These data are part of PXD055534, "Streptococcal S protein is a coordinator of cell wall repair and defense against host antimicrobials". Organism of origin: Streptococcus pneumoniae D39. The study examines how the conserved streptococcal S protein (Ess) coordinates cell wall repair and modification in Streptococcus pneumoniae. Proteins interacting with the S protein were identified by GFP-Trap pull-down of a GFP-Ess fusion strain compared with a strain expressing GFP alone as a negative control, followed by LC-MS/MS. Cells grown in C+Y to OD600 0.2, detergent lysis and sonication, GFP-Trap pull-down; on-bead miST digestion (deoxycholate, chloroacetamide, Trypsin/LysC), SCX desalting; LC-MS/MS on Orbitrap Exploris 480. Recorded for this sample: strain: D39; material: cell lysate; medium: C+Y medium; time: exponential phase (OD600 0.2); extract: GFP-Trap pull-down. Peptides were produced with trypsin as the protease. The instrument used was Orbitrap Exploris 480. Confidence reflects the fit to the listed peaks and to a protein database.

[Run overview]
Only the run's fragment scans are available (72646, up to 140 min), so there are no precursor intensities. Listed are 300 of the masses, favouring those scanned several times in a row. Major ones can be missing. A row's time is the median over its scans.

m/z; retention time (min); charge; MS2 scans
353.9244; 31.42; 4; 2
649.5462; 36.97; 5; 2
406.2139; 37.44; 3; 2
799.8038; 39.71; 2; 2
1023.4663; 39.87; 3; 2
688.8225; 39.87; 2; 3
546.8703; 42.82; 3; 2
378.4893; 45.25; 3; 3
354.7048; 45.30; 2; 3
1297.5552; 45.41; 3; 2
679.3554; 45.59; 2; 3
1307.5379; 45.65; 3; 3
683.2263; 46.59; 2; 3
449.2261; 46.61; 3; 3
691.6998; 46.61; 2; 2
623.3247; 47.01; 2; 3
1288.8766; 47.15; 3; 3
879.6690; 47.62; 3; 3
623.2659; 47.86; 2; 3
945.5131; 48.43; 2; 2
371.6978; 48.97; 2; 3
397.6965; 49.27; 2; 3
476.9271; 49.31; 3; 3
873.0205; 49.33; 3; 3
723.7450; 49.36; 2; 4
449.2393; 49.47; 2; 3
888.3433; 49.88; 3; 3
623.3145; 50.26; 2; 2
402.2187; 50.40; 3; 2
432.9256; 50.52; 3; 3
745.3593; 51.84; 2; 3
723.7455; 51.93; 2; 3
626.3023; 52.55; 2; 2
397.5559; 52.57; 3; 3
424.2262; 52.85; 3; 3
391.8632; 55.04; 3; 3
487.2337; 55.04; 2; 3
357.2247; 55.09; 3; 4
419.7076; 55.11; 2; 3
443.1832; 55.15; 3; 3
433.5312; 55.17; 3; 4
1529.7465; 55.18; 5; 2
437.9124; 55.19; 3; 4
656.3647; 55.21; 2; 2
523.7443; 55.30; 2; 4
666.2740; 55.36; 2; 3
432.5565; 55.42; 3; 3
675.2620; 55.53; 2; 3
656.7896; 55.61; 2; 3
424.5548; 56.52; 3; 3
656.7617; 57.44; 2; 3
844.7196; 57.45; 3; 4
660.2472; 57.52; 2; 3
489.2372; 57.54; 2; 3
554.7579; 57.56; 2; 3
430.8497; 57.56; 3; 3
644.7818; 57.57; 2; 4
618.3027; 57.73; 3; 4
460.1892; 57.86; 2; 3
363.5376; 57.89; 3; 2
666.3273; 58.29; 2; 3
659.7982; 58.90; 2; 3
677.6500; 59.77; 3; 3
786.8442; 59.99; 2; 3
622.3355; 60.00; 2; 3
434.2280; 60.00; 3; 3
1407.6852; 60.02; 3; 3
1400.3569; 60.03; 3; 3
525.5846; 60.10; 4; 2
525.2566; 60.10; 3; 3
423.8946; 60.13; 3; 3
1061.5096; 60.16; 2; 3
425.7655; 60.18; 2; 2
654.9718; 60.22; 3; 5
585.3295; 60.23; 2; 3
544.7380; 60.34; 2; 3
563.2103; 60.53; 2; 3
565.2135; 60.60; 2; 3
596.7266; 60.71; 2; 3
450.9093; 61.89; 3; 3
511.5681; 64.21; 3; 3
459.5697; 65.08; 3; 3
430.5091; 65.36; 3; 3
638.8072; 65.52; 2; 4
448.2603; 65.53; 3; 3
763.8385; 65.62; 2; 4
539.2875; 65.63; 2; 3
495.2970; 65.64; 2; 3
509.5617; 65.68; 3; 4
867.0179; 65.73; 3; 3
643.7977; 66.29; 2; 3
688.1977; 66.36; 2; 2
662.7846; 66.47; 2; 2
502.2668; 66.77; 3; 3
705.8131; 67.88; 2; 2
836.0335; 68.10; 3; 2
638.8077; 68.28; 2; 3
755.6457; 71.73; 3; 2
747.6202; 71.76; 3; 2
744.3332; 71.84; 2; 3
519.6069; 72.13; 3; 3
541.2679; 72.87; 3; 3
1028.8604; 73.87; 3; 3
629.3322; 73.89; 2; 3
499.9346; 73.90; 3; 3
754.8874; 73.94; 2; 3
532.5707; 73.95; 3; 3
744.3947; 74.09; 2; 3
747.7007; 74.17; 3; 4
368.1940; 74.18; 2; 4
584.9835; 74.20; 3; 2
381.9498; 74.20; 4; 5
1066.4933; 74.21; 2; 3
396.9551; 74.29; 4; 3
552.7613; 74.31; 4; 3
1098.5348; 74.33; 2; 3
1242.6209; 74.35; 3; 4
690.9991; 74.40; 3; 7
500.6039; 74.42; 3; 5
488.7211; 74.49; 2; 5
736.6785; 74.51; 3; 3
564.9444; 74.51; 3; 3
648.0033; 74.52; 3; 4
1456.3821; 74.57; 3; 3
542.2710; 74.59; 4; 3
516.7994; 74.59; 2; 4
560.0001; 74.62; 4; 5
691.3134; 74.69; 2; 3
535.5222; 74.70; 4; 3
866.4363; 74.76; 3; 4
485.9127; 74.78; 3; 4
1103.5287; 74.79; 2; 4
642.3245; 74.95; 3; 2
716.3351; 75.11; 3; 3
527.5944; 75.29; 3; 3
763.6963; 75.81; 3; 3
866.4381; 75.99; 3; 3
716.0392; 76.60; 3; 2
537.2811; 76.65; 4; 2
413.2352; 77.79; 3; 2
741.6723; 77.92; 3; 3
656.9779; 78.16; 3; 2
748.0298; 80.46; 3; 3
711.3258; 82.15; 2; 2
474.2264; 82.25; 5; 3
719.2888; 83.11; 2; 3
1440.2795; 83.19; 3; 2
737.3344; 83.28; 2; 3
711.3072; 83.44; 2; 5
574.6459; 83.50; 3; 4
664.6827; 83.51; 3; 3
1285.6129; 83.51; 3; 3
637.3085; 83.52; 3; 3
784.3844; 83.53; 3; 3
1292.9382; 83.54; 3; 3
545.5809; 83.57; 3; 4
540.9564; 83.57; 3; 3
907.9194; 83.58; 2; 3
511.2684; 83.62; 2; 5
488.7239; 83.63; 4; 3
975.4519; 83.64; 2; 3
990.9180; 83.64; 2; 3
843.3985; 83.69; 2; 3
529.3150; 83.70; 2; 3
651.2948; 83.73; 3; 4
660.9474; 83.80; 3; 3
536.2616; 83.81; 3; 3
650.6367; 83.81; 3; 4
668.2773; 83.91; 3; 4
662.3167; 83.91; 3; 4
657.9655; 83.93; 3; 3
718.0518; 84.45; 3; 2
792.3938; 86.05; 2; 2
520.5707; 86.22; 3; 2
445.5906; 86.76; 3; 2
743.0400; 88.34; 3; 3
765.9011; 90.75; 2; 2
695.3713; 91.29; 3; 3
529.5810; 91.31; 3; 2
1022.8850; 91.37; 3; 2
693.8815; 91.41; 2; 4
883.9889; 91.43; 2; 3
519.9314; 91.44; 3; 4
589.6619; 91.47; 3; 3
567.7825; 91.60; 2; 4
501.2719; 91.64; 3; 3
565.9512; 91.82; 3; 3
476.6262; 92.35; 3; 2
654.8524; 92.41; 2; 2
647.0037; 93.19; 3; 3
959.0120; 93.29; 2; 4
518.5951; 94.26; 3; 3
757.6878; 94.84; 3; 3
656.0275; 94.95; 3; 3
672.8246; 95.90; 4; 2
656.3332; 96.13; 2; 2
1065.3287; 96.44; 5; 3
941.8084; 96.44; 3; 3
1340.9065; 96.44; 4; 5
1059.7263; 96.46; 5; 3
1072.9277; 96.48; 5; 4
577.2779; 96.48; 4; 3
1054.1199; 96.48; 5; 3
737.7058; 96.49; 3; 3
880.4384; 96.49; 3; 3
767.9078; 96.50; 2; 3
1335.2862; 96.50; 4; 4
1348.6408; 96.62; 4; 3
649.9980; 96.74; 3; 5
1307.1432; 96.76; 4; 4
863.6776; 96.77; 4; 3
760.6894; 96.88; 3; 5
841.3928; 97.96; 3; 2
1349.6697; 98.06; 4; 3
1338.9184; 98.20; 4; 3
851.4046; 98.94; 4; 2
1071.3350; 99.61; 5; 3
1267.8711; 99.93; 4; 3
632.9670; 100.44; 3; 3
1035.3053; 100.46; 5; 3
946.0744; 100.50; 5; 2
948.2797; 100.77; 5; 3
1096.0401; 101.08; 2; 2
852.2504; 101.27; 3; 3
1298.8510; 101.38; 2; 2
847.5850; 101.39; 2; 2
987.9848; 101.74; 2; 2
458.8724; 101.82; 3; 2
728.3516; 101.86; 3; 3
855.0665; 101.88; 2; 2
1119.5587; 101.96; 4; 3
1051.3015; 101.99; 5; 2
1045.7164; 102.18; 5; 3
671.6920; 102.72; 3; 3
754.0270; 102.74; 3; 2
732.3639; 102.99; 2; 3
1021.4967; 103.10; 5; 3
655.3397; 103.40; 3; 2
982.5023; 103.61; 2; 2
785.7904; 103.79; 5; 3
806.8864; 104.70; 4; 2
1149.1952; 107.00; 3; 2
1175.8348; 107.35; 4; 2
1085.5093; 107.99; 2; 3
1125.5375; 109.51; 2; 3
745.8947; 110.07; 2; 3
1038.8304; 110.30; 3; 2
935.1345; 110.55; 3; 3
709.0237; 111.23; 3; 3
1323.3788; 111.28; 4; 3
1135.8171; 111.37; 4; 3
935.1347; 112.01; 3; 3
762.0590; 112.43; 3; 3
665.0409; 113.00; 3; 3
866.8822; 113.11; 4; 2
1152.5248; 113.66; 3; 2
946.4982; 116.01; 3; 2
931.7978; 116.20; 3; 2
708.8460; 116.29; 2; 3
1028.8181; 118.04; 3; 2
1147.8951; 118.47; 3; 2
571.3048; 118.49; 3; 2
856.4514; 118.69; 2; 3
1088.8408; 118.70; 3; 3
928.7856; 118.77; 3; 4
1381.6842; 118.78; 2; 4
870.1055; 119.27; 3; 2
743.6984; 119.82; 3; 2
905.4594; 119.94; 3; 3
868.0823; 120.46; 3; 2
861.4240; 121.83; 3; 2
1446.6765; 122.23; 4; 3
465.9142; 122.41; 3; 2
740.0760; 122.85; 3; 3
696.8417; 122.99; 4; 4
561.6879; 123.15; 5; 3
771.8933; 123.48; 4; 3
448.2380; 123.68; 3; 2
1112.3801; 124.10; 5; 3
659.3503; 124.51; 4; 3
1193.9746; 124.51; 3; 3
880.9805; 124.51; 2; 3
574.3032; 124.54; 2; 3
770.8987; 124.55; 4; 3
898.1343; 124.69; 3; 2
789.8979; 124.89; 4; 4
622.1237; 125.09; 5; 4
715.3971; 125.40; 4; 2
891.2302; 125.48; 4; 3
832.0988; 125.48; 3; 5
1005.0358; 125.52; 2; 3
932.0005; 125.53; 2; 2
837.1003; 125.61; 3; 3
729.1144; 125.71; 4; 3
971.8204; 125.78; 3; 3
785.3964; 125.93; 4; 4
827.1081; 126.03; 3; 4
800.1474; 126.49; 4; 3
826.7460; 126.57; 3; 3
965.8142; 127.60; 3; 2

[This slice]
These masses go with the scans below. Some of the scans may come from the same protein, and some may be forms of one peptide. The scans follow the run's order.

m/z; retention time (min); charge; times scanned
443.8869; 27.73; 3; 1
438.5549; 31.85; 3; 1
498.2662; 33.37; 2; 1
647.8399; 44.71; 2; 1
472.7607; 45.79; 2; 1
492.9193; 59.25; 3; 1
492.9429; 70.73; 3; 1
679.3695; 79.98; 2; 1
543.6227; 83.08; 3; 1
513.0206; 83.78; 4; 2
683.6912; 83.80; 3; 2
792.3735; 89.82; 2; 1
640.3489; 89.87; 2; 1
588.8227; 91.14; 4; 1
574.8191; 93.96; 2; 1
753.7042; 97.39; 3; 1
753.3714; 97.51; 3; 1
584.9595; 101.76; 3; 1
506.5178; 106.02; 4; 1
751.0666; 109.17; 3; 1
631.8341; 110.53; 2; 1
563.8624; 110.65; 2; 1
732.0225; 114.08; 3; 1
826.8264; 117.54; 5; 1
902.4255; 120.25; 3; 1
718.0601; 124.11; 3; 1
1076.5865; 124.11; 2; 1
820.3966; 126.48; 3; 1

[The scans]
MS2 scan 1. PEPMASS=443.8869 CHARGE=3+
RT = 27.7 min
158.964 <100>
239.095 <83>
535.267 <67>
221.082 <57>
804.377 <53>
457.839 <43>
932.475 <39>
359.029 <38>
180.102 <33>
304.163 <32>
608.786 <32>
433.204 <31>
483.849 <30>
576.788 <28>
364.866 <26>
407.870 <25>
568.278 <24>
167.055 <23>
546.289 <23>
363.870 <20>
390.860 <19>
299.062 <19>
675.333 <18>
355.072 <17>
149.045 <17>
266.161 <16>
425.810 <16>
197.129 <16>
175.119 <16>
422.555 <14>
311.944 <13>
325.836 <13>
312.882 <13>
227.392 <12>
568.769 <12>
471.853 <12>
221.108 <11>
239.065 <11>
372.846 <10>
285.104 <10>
Likeliest peptide: IM(+15.99)HKEELEER
Confidence: almost certain
From: Catabolite control protein A (ccpA, A0A0H2ZQ65)
Annotation: [(175.119, "y(1)"), (197.129, "b(2)-CH4SO"), (304.163, "y(2)"), (422.555, "prec-CH4SO^3"), (433.204, "y(3)"), (535.267, "y(8)^2"), (546.289, "y(4)"), (576.788, "y(9)-CH4SO^2"), (608.786, "y(9)^2"), (675.333, "y(5)"), (804.377, "y(6)"), (932.475, "y(7)")]

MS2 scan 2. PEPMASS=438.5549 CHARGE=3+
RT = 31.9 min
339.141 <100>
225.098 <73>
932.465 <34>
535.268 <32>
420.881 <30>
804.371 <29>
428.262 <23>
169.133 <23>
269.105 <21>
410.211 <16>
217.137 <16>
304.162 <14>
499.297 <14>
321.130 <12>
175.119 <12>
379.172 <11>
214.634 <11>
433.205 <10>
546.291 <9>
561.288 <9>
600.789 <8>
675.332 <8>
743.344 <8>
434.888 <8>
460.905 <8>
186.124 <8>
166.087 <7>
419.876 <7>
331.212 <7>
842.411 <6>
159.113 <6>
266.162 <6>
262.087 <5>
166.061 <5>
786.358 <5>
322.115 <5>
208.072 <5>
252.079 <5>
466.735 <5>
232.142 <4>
Relative to scan 1, the neutral mass is about 16.00 Da lighter. The peaks in common include scan 1's y(1), y(2), y(3), y(4), y(5), y(6), y(7) and y(8)^2. Shifted by that mass, divided by the ion's charge: scan 1's y(9)^2 to 600.789.
Likeliest peptide: IMHKEELEER
Confidence: almost certain
From: Catabolite control protein A (ccpA, A0A0H2ZQ65)
Annotation: [(175.119, "y(1)"), (217.137, "a(2)"), (304.162, "y(2)"), (433.205, "y(3)"), (466.735, "y(7)^2"), (535.268, "y(8)^2"), (546.291, "y(4)"), (600.789, "y(9)^2"), (675.332, "y(5)"), (786.358, "y(6)-H2O"), (804.371, "y(6)"), (932.465, "y(7)")]

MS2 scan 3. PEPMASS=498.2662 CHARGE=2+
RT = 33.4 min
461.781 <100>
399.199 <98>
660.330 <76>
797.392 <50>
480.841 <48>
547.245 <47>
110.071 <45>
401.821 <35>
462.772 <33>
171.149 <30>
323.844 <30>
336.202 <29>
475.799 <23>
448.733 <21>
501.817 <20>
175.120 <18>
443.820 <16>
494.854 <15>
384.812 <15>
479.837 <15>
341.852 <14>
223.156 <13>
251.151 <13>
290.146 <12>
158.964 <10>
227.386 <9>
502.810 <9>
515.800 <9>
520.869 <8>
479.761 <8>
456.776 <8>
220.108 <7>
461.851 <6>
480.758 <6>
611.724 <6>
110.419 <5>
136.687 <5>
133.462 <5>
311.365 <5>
Likeliest peptide: VVHLQEDR
Confidence: almost certain
From: Glycosyl transferase, group 1 family protein (cps2G, A0A0H2ZQD3)
Annotation: [(110.071, "H immonium"), (171.149, "a(2)"), (175.120, "y(1)"), (223.156, "internal HL-CO"), (251.151, "internal HL"), (290.146, "y(2)"), (336.202, "b(3)"), (399.199, "y(6)^2"), (448.733, "y(7)^2"), (547.245, "y(4)"), (660.330, "y(5)"), (797.392, "y(6)")]

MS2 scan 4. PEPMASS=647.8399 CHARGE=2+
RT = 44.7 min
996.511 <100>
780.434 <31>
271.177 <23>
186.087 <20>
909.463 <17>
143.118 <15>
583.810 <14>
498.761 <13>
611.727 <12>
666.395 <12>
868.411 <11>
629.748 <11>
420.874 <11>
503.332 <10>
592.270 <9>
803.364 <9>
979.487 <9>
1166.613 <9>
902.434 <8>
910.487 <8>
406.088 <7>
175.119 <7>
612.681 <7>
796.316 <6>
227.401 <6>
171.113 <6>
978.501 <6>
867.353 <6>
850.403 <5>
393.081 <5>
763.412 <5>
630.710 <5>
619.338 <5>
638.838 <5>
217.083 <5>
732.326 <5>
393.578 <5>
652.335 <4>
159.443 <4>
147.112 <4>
Likeliest peptide: GAGISENYTVRK
Confidence: almost certain
From: Large ribosomal subunit protein bL19 (rplS, Q04K32)
Annotation: [(143.118, "internal GI-CO"), (147.112, "y(1)"), (171.113, "internal GI"), (186.087, "b(3)"), (217.083, "internal SE"), (498.761, "y(8)^2"), (503.332, "y(4)"), (583.810, "y(10)^2"), (619.338, "y(11)^2"), (638.838, "prec-H2O^2"), (666.395, "y(5)"), (763.412, "y(6)-NH3"), (780.434, "y(6)"), (909.463, "y(7)"), (978.501, "y(8)-H2O"), (979.487, "y(8)-NH3"), (996.511, "y(8)"), (1166.613, "y(10)")]

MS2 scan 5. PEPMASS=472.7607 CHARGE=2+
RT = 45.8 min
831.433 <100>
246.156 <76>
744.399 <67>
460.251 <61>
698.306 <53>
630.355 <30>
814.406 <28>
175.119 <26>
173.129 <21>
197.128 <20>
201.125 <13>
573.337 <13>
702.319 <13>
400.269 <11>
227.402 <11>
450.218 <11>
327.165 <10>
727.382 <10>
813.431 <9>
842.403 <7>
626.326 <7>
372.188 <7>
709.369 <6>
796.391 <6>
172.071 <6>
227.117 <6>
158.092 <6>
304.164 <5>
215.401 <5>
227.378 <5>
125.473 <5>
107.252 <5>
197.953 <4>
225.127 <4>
Likeliest peptide: ISNGIGVER
Confidence: almost certain
From: Large ribosomal subunit protein bL19 (rplS, Q04K32)
Annotation: [(158.092, "y(1)-NH3"), (172.071, "internal NG"), (173.129, "a(2)"), (175.119, "y(1)"), (201.125, "b(2)"), (304.164, "y(2)"), (372.188, "b(4)"), (460.251, "y(4)"), (573.337, "y(5)"), (630.355, "y(6)"), (727.382, "y(7)-NH3"), (744.399, "y(7)"), (813.431, "y(8)-H2O"), (814.406, "y(8)-NH3"), (831.433, "y(8)")]

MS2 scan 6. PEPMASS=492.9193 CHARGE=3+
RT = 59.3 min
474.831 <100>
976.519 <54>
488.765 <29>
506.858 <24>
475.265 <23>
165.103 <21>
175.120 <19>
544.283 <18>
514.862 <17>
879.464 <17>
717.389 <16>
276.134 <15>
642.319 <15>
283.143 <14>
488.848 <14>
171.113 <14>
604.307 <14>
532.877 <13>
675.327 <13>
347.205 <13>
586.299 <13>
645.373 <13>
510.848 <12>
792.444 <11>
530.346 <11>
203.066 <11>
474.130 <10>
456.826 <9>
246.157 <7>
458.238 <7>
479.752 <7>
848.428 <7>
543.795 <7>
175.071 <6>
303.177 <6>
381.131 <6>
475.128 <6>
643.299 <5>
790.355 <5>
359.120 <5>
Likeliest peptide: GLSDQPSFDQVRK
Confidence: almost certain
From: ATP synthase gamma chain (atpG, Q04HT8)
Annotation: [(171.113, "b(2)"), (479.752, "y(8)-H2O^2"), (488.765, "y(8)^2"), (530.346, "y(4)"), (543.795, "y(9)-H2O^2"), (544.283, "y(9)-NH3^2"), (645.373, "y(5)"), (792.444, "y(6)"), (879.464, "y(7)"), (976.519, "y(8)")]

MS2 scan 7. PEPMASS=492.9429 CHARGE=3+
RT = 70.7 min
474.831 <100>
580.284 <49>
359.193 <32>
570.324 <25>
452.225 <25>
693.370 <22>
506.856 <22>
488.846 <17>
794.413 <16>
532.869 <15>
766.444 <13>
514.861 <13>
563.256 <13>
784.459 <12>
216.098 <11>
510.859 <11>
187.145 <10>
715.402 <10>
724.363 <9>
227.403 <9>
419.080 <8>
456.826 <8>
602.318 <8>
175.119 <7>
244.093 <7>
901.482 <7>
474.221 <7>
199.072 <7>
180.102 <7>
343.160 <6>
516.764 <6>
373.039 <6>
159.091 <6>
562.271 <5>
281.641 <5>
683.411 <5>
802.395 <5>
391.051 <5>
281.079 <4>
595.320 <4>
Likeliest peptide: KVINDLTIQYNR
Confidence: almost certain
From: ATP synthase gamma chain (atpG, Q04HT8)
Annotation: [(175.119, "y(1)"), (343.160, "internal IND"), (452.225, "y(3)"), (562.271, "y(4)-H2O"), (563.256, "y(4)-NH3"), (570.324, "b(5)"), (580.284, "y(4)"), (683.411, "b(6)"), (693.370, "y(5)"), (766.444, "b(7)-H2O"), (784.459, "b(7)"), (794.413, "y(6)")]

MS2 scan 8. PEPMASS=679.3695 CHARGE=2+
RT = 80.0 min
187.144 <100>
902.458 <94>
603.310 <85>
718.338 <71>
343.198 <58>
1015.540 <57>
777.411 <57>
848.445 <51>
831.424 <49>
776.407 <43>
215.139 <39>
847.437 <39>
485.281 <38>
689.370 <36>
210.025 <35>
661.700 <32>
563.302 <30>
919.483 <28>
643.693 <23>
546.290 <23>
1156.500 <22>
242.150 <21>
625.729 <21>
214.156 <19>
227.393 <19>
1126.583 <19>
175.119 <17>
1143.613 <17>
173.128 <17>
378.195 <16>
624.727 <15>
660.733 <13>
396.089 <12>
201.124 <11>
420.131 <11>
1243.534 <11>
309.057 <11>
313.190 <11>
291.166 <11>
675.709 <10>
Likeliest peptide: TIQIAIDGPASSGK
Confidence: almost certain
From: Cytidylate kinase (cmk, Q04JF3)
Annotation: [(187.144, "a(2)"), (214.156, "internal IQ-CO"), (215.139, "b(2)"), (242.150, "internal IQ"), (291.166, "y(3)"), (313.190, "internal QIA"), (343.198, "b(3)"), (378.195, "y(4)"), (546.290, "y(6)"), (563.302, "y(12)-H2O^2"), (603.310, "y(7)"), (718.338, "y(8)"), (831.424, "y(9)"), (902.458, "y(10)"), (1015.540, "y(11)"), (1126.583, "y(12)-NH3")]

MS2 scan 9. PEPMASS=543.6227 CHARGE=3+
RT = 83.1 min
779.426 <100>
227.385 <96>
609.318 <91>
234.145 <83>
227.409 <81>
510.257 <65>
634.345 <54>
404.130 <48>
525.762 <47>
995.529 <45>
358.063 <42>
Likeliest peptide: KAGITYSEGLVFESK
Confidence: highly likely
From: Catabolite control protein A (ccpA, A0A0H2ZQ65)
Annotation: [(234.145, "y(2)"), (510.257, "y(4)"), (609.318, "y(5)"), (634.345, "b(6)"), (779.426, "y(7)")]

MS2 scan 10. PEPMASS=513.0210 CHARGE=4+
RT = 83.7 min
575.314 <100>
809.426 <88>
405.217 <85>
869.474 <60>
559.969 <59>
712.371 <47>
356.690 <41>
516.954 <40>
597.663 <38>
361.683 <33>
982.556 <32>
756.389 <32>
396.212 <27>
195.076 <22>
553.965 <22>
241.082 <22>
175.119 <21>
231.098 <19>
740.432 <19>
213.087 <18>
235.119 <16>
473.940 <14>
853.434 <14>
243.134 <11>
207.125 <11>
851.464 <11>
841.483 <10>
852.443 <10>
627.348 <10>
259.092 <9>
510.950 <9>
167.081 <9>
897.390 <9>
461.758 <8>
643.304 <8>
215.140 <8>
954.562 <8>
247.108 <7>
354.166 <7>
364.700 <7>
Likeliest peptide: EELEEREVLLPHGLTER
Confidence: almost certain
From: Catabolite control protein A (ccpA, A0A0H2ZQ65)
Annotation: [(175.119, "y(1)"), (207.125, "internal PH-CO"), (215.140, "internal LT"), (231.098, "a(2)"), (235.119, "internal PH"), (241.082, "b(2)-H2O"), (243.134, "internal EL"), (259.092, "b(2)"), (354.166, "b(3)-H2O"), (356.690, "y(6)^2"), (396.212, "y(7)-H2O^2"), (461.758, "y(8)^2"), (473.940, "y(12)^3"), (516.954, "y(13)^3"), (559.969, "y(14)^3"), (575.314, "y(5)"), (597.663, "y(15)^3"), (712.371, "y(6)"), (809.426, "y(7)"), (897.390, "b(7)-H2O")]

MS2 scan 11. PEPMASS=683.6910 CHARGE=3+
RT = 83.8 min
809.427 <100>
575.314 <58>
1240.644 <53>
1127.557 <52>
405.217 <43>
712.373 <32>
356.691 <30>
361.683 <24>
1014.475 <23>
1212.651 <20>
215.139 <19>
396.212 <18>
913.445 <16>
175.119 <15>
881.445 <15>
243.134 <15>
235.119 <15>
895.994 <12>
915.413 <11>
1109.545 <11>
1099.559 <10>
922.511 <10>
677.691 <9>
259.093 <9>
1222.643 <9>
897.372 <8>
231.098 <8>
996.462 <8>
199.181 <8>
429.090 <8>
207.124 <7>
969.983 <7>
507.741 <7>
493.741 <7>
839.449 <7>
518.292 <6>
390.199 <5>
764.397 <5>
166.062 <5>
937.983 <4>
The same neutral mass as scan 10, in a different charge state and at about the same time. Shared peaks include that scan's b(2), y(1), y(5), y(6), y(6)^2 and y(7).
Likeliest peptide: EELEEREVLLPHGLTER
Confidence: almost certain
From: Catabolite control protein A (ccpA, A0A0H2ZQ65)
Annotation: [(175.119, "y(1)"), (207.124, "internal PH-CO"), (215.139, "internal LT"), (231.098, "a(2)"), (235.119, "internal PH"), (243.134, "internal EL"), (259.093, "b(2)"), (356.691, "y(6)^2"), (396.212, "y(7)-H2O^2"), (507.741, "b(8)^2"), (518.292, "y(4)"), (575.314, "y(5)"), (677.691, "prec-H2O^3"), (712.373, "y(6)"), (809.427, "y(7)"), (839.449, "y(14)^2"), (895.994, "y(15)^2"), (915.413, "b(7)"), (922.511, "y(8)"), (937.983, "b(16)^2"), (996.462, "b(8)-H2O"), (1014.475, "b(8)"), (1099.559, "a(9)"), (1109.545, "b(9)-H2O"), (1127.557, "b(9)"), (1212.651, "a(10)"), (1222.643, "b(10)-H2O"), (1240.644, "b(10)")]

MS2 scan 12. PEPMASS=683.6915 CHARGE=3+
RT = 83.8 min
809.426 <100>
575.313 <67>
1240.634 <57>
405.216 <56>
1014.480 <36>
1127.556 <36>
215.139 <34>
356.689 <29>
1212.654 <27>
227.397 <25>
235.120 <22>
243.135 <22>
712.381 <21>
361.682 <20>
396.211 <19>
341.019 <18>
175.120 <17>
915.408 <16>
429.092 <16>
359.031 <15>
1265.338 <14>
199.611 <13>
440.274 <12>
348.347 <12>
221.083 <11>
Same precursor as scan 11 and at about the same time. The peaks in common include that scan's b(8), b(9), b(10), y(1), y(5), y(6), y(6)^2 and y(7).
Likeliest peptide: EELEEREVLLPHGLTER
Confidence: almost certain
From: Catabolite control protein A (ccpA, A0A0H2ZQ65)
Annotation: [(175.120, "y(1)"), (215.139, "internal LT"), (235.120, "internal PH"), (243.135, "internal EL"), (356.689, "y(6)^2"), (396.211, "y(7)-H2O^2"), (405.216, "y(3)"), (575.313, "y(5)"), (712.381, "y(6)"), (809.426, "y(7)"), (915.408, "b(7)"), (1014.480, "b(8)"), (1127.556, "b(9)"), (1212.654, "a(10)"), (1240.634, "b(10)")]

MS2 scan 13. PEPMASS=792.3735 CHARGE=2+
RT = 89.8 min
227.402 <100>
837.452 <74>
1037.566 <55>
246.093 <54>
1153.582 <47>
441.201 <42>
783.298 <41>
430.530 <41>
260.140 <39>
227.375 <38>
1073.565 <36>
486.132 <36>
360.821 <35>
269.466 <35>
Likeliest peptide: MNADDTVTIYDVAR
Confidence: about even
From: Catabolite control protein A (ccpA, A0A0H2ZQ65), if the peptide is right
Annotation: [(246.093, "b(2)"), (837.452, "y(7)"), (1037.566, "y(9)")]

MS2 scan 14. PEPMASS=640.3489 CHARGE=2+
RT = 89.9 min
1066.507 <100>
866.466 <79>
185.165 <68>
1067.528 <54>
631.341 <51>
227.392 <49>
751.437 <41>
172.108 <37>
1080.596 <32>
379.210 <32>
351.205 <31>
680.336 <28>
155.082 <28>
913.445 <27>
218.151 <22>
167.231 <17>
Likeliest peptide: QATIDAVSYLAK
Confidence: highly likely
From: Catabolite control protein A (ccpA, A0A0H2ZQ65)
Annotation: [(172.108, "a(2)"), (218.151, "y(2)"), (631.341, "prec-H2O^2"), (751.437, "y(7)"), (866.466, "y(8)"), (1080.596, "y(10)")]

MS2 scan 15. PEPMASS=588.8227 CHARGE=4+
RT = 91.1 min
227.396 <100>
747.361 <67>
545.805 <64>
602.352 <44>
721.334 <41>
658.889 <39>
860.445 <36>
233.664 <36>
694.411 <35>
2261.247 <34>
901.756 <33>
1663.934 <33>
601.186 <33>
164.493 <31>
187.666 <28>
Likeliest peptide: VVHLQEDRLLLAQVQNEGYK
Confidence: about even
From: Glycosyl transferase, group 1 family protein (cps2G, A0A0H2ZQD3), if the peptide is right
Annotation: [(545.805, "b(9)^2"), (602.352, "b(10)^2"), (658.889, "b(11)^2"), (694.411, "b(12)^2")]

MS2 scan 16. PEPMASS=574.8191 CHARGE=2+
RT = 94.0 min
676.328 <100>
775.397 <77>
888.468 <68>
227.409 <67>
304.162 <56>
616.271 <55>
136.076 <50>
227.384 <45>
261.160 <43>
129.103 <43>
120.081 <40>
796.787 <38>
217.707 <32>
Likeliest peptide: IFLVASVDER
Confidence: highly likely
From: Cytidylate kinase (cmk, Q04JF3)
Annotation: [(120.081, "F immonium"), (261.160, "b(2)"), (304.162, "y(2)"), (676.328, "y(6)"), (775.397, "y(7)")]

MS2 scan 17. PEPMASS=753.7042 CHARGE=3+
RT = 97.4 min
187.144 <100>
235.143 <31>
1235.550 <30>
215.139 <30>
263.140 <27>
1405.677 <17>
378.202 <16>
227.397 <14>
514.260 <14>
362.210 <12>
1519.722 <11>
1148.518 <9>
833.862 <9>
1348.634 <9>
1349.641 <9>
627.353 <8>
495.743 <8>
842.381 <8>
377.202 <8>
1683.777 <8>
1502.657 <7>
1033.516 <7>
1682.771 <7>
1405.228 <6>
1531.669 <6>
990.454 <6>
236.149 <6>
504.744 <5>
Likeliest peptide: TIYVVYNGLSDNEYLHTEK as its M+1 isotope
Confidence: highly likely
Other possibilities: TIYVVYN(+0.98)GLSDNEYLHTEK [less likely]
The extra dalton could be deamidation or an isotope peak.
From: Glycosyl transferase, group 1 family protein (cps2G, A0A0H2ZQD3)
Annotation under the best match: [(187.144, "a(2)"), (215.139, "b(2)"), (235.143, "internal YV-CO"), (236.149, "internal YV-CO M+1"), (263.140, "internal YV"), (362.210, "internal YVV"), (377.202, "y(3)"), (378.202, "b(3)"), (514.260, "y(4)"), (627.353, "y(5)"), (1148.518, "y(9)"), (1235.550, "y(10)"), (1348.634, "y(11)"), (1349.641, "y(11) M+1"), (1405.677, "y(12)"), (1502.657, "y(13)-NH3"), (1519.722, "y(13)"), (1682.771, "y(14)"), (1683.777, "y(14) M+1")]

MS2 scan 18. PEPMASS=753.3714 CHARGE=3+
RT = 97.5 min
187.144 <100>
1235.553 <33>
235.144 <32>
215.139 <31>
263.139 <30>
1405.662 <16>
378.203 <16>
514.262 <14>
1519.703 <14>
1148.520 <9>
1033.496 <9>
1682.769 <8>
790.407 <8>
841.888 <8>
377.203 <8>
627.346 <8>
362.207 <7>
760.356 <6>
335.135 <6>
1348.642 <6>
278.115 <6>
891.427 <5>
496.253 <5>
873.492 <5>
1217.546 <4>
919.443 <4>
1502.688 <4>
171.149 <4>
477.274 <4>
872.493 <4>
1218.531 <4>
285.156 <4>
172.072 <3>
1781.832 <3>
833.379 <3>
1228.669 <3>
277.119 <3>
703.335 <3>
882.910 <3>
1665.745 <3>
Likeliest peptide: TIYVVYNGLSDNEYLHTEK
Confidence: almost certain
From: Glycosyl transferase, group 1 family protein (cps2G, A0A0H2ZQD3)
Annotation: [(172.072, "internal NG"), (187.144, "a(2)"), (215.139, "b(2)"), (235.144, "internal YV-CO"), (263.139, "internal YV"), (278.115, "internal YN"), (285.156, "internal NGL"), (335.135, "internal YNG"), (362.207, "internal YVV"), (377.203, "y(3)"), (378.203, "b(3)"), (477.274, "b(4)"), (496.253, "y(4)-H2O"), (514.262, "y(4)"), (627.346, "y(5)"), (703.335, "y(12)^2"), (760.356, "y(13)^2"), (790.407, "y(6)"), (833.379, "y(14)-NH3^2"), (841.888, "y(14)^2"), (882.910, "y(15)-NH3^2"), (891.427, "y(15)^2"), (1033.496, "y(8)"), (1148.520, "y(9)"), (1217.546, "y(10)-H2O"), (1218.531, "y(10)-NH3"), (1235.553, "y(10)"), (1348.642, "y(11)"), (1405.662, "y(12)"), (1502.688, "y(13)-NH3"), (1519.703, "y(13)"), (1665.745, "y(14)-NH3"), (1682.769, "y(14)"), (1781.832, "y(15)")]

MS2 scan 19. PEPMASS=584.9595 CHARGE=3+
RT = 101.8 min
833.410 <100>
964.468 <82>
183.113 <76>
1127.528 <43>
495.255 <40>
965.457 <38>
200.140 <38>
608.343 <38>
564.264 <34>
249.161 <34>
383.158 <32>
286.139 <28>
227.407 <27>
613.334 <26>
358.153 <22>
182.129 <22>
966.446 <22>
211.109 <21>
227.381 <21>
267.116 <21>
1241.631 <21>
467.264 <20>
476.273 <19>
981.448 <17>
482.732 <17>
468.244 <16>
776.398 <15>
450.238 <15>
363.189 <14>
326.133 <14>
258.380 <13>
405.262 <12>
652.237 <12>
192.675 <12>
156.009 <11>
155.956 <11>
Likeliest peptide: QVDGIIYMGYHLTDK
Confidence: almost certain
From: Catabolite control protein A (ccpA, A0A0H2ZQ65)
Annotation: [(200.140, "a(2)"), (211.109, "b(2)-NH3"), (286.139, "internal DGI"), (326.133, "b(3)-NH3"), (358.153, "internal GYH"), (363.189, "y(3)"), (383.158, "b(4)-NH3"), (476.273, "y(4)"), (482.732, "y(8)^2"), (495.255, "b(5)-H2O"), (564.264, "y(9)^2"), (608.343, "b(6)-H2O"), (613.334, "y(5)"), (776.398, "y(6)"), (833.410, "y(7)"), (964.468, "y(8)"), (1127.528, "y(9)")]

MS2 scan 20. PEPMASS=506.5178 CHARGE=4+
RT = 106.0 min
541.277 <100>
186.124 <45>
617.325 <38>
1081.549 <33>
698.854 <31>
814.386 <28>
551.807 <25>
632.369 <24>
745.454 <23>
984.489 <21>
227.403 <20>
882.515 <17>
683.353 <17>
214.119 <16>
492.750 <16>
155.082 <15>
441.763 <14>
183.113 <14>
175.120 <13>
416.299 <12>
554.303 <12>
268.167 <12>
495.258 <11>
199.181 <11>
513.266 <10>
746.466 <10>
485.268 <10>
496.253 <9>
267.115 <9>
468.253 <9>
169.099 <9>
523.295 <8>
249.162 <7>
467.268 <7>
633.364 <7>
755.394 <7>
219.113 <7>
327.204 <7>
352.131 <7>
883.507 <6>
Likeliest peptide: QVDGIIYMGYHLTDKIR as its M+1 isotope
Confidence: almost certain
From: Catabolite control protein A (ccpA, A0A0H2ZQ65)
Annotation: [(175.120, "y(1)"), (352.131, "internal YMG"), (416.299, "y(3)"), (441.763, "y(7)^2"), (485.268, "a(5)"), (495.258, "b(5)-H2O"), (513.266, "b(5)"), (523.295, "y(8)^2"), (551.807, "y(9)^2"), (617.325, "y(10)^2"), (632.369, "y(5)"), (698.854, "y(11)^2"), (745.454, "y(6)"), (755.394, "y(12)^2"), (882.515, "y(7)")]

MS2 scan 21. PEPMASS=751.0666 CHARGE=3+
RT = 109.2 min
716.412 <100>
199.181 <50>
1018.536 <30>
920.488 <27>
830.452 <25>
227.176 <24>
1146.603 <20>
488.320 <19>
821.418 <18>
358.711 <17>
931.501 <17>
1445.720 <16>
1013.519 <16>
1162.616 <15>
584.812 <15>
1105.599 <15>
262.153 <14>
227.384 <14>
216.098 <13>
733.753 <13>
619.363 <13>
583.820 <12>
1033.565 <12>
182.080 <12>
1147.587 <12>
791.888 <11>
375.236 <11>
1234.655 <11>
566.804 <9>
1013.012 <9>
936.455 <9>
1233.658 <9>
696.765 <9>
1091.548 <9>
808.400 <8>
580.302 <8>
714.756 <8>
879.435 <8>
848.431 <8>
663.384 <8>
Likeliest peptide: LLTDILHGNGAGASTNPMLISR
Confidence: almost certain
From: ATP synthase gamma chain (atpG, Q04HT8)
Annotation: [(199.181, "a(2)"), (216.098, "internal TN"), (227.176, "b(2)"), (262.153, "y(2)"), (358.711, "y(6)^2"), (375.236, "y(3)"), (488.320, "y(4)"), (619.363, "y(5)"), (716.412, "y(6)"), (791.888, "y(16)^2"), (808.400, "b(17)-NH3^2"), (830.452, "y(7)"), (848.431, "y(17)^2"), (931.501, "y(8)"), (1013.012, "y(20)^2"), (1013.519, "y(20)^2 M+1"), (1018.536, "y(9)"), (1105.599, "b(11)"), (1146.603, "y(11)"), (1162.616, "b(12)"), (1233.658, "b(13)"), (1234.655, "b(13) M+1"), (1445.720, "y(15)")]

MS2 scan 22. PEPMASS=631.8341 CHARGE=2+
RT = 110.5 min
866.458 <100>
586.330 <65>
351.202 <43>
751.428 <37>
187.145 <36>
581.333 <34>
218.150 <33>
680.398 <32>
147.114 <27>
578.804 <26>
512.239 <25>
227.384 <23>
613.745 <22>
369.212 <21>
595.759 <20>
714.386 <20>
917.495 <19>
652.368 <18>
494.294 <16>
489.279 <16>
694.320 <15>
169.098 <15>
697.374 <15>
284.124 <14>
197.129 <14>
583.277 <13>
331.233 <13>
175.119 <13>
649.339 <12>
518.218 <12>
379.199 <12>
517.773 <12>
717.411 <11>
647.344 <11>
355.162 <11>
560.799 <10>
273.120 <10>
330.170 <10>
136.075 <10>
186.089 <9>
Relative to scan 14, the neutral mass is about 17.03 Da lighter. Shared peaks include scan 14's y(2), y(7) and y(8).
Likeliest peptide: (-17.03)-QATIDAVSYLAK
Confidence: almost certain
From: Catabolite control protein A (ccpA, A0A0H2ZQ65)
Annotation: [(136.075, "Y immonium"), (147.114, "y(1)"), (218.150, "y(2)"), (284.124, "b(3)"), (331.233, "y(3)"), (379.199, "b(4)-H2O"), (494.294, "y(4)"), (512.239, "b(5)"), (581.333, "y(5)"), (583.277, "b(6)"), (680.398, "y(6)"), (751.428, "y(7)"), (866.458, "y(8)")]

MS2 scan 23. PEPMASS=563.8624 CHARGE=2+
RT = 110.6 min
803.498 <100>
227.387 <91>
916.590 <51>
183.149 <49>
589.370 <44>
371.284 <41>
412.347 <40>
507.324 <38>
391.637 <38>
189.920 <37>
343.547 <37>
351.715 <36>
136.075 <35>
Likeliest peptide: LPLTLITVTR
Confidence: highly likely
From: Glycosyl transferase, group 1 family protein (cps2G, A0A0H2ZQD3)
Annotation: [(183.149, "a(2)"), (507.324, "y(9)^2"), (589.370, "y(5)"), (803.498, "y(7)"), (916.590, "y(8)")]

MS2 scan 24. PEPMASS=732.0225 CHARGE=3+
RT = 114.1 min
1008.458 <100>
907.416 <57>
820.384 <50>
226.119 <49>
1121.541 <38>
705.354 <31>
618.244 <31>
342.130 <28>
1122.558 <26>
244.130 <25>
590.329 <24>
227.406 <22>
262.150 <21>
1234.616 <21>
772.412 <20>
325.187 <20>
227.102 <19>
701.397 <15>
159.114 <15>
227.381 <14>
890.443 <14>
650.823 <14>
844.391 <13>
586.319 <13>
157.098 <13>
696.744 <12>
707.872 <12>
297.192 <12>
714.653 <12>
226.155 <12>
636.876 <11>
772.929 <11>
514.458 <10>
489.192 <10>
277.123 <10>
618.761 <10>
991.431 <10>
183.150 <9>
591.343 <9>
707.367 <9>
Likeliest peptide: GVSVPEDFEIITSDDSQISR
Confidence: almost certain
From: Catabolite control protein A (ccpA, A0A0H2ZQ65)
Annotation: [(157.098, "b(2)"), (226.119, "b(3)-H2O"), (227.102, "internal PE"), (244.130, "b(3)"), (262.150, "y(2)"), (325.187, "b(4)-H2O"), (342.130, "internal PED"), (590.329, "y(5)"), (618.244, "internal PEDFE"), (705.354, "y(6)"), (820.384, "y(7)"), (907.416, "y(8)"), (991.431, "y(9)-NH3"), (1008.458, "y(9)"), (1121.541, "y(10)"), (1234.616, "y(11)")]

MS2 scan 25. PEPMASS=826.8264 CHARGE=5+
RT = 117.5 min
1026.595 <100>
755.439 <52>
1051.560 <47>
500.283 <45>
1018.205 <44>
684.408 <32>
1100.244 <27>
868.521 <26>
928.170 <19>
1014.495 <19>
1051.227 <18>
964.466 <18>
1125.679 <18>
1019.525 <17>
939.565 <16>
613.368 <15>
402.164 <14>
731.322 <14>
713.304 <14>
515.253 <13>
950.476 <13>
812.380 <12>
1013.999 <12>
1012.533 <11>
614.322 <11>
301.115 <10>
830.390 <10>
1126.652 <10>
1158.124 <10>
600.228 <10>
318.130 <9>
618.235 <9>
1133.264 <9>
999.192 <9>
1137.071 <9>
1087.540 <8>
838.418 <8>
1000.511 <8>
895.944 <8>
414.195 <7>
Likeliest peptide: SETGDQLVFVGDVDITHPIRENEVTNHVSAIAAIPEVR as its M+2 isotope
Confidence: highly likely
From: Cytidylate kinase (cmk, Q04JF3)
Annotation: [(301.115, "internal GDQ"), (318.130, "b(3)"), (402.164, "internal TGDQ"), (500.283, "y(4)"), (600.228, "b(6)-H2O"), (613.368, "y(5)"), (618.235, "b(6)"), (684.408, "y(6)"), (713.304, "b(7)-H2O"), (731.322, "b(7)"), (755.439, "y(7)"), (812.380, "b(8)-H2O"), (830.390, "b(8)"), (868.521, "y(8)"), (939.565, "y(9)"), (999.192, "y(27)^3"), (1018.205, "y(28)^3"), (1026.595, "y(10)"), (1051.227, "y(29)^3"), (1051.560, "y(29)^3 M+1"), (1087.540, "b(30)^3"), (1100.244, "y(30)^3"), (1125.679, "y(11)"), (1133.264, "y(31)^3"), (1158.124, "y(21)^2")]

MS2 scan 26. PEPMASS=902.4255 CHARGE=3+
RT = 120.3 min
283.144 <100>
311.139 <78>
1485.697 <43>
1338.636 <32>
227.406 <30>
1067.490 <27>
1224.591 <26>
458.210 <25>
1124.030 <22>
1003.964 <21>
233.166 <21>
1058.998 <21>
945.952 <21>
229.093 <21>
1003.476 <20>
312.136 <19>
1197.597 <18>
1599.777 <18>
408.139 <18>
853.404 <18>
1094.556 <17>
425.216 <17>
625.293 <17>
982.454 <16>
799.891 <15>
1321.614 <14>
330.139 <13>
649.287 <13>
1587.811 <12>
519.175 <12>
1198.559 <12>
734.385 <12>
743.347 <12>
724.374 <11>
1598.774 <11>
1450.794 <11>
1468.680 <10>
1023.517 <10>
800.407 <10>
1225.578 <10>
Likeliest peptide: FYFIQDYEIFNGGKEEVEASYR as its M+1 isotope
Confidence: almost certain
From: Glycosyl transferase, group 1 family protein (cps2G, A0A0H2ZQD3)
Annotation: [(229.093, "internal NGG"), (283.144, "a(2)"), (311.139, "b(2)"), (408.139, "internal DYE"), (425.216, "y(3)"), (458.210, "b(3)"), (625.293, "y(5)"), (724.374, "y(6)"), (743.347, "y(13)^2"), (799.891, "y(14)^2"), (853.404, "y(7)"), (945.952, "y(16)^2"), (982.454, "y(8)"), (1003.476, "y(17)^2"), (1058.998, "y(18)-NH3^2"), (1067.490, "y(18)^2"), (1124.030, "y(19)^2"), (1224.591, "y(11)"), (1321.614, "y(12)-NH3"), (1338.636, "y(12)"), (1468.680, "y(13)-NH3"), (1485.697, "y(13)"), (1598.774, "y(14)"), (1599.777, "y(14) M+1")]

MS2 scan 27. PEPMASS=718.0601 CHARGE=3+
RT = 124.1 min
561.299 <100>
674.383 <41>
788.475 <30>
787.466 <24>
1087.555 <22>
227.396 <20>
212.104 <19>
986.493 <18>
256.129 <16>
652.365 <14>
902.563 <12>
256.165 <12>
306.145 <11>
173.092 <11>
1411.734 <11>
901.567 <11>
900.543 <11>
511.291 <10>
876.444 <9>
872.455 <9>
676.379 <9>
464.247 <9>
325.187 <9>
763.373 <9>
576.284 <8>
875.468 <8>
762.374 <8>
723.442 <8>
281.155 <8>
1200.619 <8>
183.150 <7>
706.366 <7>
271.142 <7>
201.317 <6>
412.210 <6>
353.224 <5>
Likeliest peptide: TATVGVVIPNITNGYFSSLAK
Confidence: highly likely
From: Catabolite control protein A (ccpA, A0A0H2ZQ65)
Annotation: [(173.092, "b(2)"), (256.129, "b(3)-H2O"), (256.165, "internal VGV"), (325.187, "internal IPN"), (511.291, "b(6)-H2O"), (652.365, "y(6)"), (706.366, "y(13)^2"), (723.442, "b(8)-H2O"), (872.455, "y(8)"), (986.493, "y(9)"), (1087.555, "y(10)"), (1200.619, "y(11)"), (1411.734, "y(13)")]

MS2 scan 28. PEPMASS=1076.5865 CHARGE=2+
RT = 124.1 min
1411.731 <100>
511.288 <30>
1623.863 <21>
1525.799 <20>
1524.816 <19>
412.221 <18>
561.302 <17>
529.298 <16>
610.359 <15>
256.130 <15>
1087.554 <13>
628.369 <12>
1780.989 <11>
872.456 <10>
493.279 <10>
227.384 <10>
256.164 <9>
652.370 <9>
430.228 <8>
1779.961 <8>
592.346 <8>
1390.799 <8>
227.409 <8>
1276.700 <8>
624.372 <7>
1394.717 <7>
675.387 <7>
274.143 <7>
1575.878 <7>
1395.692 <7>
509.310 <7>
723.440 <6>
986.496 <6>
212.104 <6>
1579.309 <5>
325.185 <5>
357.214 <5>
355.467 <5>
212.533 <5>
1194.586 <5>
Same neutral mass as scan 27, at another charge and at about the same time. The peaks in common include that scan's y(6), y(8), y(9), y(10) and y(13).
Likeliest peptide: TATVGVVIPNITNGYFSSLAK
Confidence: almost certain
From: Catabolite control protein A (ccpA, A0A0H2ZQ65)
Annotation: [(212.104, "internal PN"), (256.130, "b(3)-H2O"), (274.143, "b(3)"), (357.214, "internal TVGV"), (412.221, "b(5)-H2O"), (430.228, "b(5)"), (511.288, "b(6)-H2O"), (529.298, "b(6)"), (610.359, "b(7)-H2O"), (628.369, "b(7)"), (652.370, "y(6)"), (723.440, "b(8)-H2O"), (872.456, "y(8)"), (986.496, "y(9)"), (1087.554, "y(10)"), (1394.717, "y(13)-NH3"), (1411.731, "y(13)"), (1524.816, "y(14)"), (1623.863, "y(15)"), (1779.961, "y(17)")]

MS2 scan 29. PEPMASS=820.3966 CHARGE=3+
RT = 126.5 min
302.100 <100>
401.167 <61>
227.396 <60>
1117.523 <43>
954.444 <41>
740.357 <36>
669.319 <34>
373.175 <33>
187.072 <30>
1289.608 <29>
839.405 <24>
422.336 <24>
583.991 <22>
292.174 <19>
Likeliest peptide: DADVVIATAWQTAYDVANFSSSK
Confidence: highly likely
From: Glycosyl transferase, group 1 family protein (cps2G, A0A0H2ZQD3)
Annotation: [(187.072, "b(2)"), (302.100, "b(3)"), (373.175, "a(4)"), (401.167, "b(4)"), (669.319, "y(6)"), (740.357, "y(7)"), (954.444, "y(9)"), (1117.523, "y(10)"), (1289.608, "y(12)")]

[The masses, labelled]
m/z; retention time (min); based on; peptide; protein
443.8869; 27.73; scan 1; IM(+15.99)HKEELEER; ccpA
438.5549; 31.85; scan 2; IMHKEELEER; ccpA
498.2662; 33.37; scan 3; VVHLQEDR; cps2G
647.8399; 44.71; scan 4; GAGISENYTVRK; rplS
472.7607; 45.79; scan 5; ISNGIGVER; rplS
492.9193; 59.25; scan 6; GLSDQPSFDQVRK; atpG
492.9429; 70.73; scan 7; KVINDLTIQYNR; atpG
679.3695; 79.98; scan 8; TIQIAIDGPASSGK; cmk
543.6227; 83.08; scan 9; KAGITYSEGLVFESK; ccpA
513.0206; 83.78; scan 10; EELEEREVLLPHGLTER; ccpA
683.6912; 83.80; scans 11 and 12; EELEEREVLLPHGLTER; ccpA
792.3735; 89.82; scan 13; MNADDTVTIYDVAR (uncertain); ccpA, if the peptide is right
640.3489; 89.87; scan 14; QATIDAVSYLAK; ccpA
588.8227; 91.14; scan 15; VVHLQEDRLLLAQVQNEGYK (uncertain); cps2G, if the peptide is right
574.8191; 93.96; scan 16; IFLVASVDER; cmk
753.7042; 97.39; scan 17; TIYVVYNGLSDNEYLHTEK as its M+1 isotope; cps2G
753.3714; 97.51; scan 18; TIYVVYNGLSDNEYLHTEK; cps2G
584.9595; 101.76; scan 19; QVDGIIYMGYHLTDK; ccpA
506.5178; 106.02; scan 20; QVDGIIYMGYHLTDKIR as its M+1 isotope; ccpA
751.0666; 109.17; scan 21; LLTDILHGNGAGASTNPMLISR; atpG
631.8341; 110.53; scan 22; (-17.03)-QATIDAVSYLAK; ccpA
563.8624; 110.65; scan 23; LPLTLITVTR; cps2G
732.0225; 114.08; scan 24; GVSVPEDFEIITSDDSQISR; ccpA
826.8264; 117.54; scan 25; SETGDQLVFVGDVDITHPIRENEVTNHVSAIAAIPEVR as its M+2 isotope; cmk
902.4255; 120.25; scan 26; FYFIQDYEIFNGGKEEVEASYR as its M+1 isotope; cps2G
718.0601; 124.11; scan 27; TATVGVVIPNITNGYFSSLAK; ccpA
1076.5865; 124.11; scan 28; TATVGVVIPNITNGYFSSLAK; ccpA
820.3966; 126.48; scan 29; DADVVIATAWQTAYDVANFSSSK; cps2G

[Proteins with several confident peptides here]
- Scans 1, 2, 9, 10, 11, 12, 14, 19, 20, 22, 24, 27 and 28: 8 peptides of Catabolite control protein A (ccpA, A0A0H2ZQ65). These scans cover residues 64-84, 120-136, 167-178, 209-223, 263-282 and 309-329 of its 336 residues. Scan 13 may belong here too.
- Scans 3, 17, 18, 23, 26 and 29: 5 peptides of Glycosyl transferase, group 1 family protein (cps2G, A0A0H2ZQD3). These scans cover residues 86-108, 112-143, 156-174 and 302-309 of its 348 residues. Scan 15 may belong here too.
- Scans 4 and 5: 2 peptides of Large ribosomal subunit protein bL19 (rplS, Q04K32). These scans cover residues 52-72 of its 115 residues.
- Scans 6, 7 and 21: 3 peptides of ATP synthase gamma chain (atpG, Q04HT8). These scans cover residues 53-74, 142-154 and 260-271 of its 292 residues.
- Scans 8, 16 and 25: 3 peptides of Cytidylate kinase (cmk, Q04JF3). These scans cover residues 3-16, 72-109 and 144-153 of its 223 residues.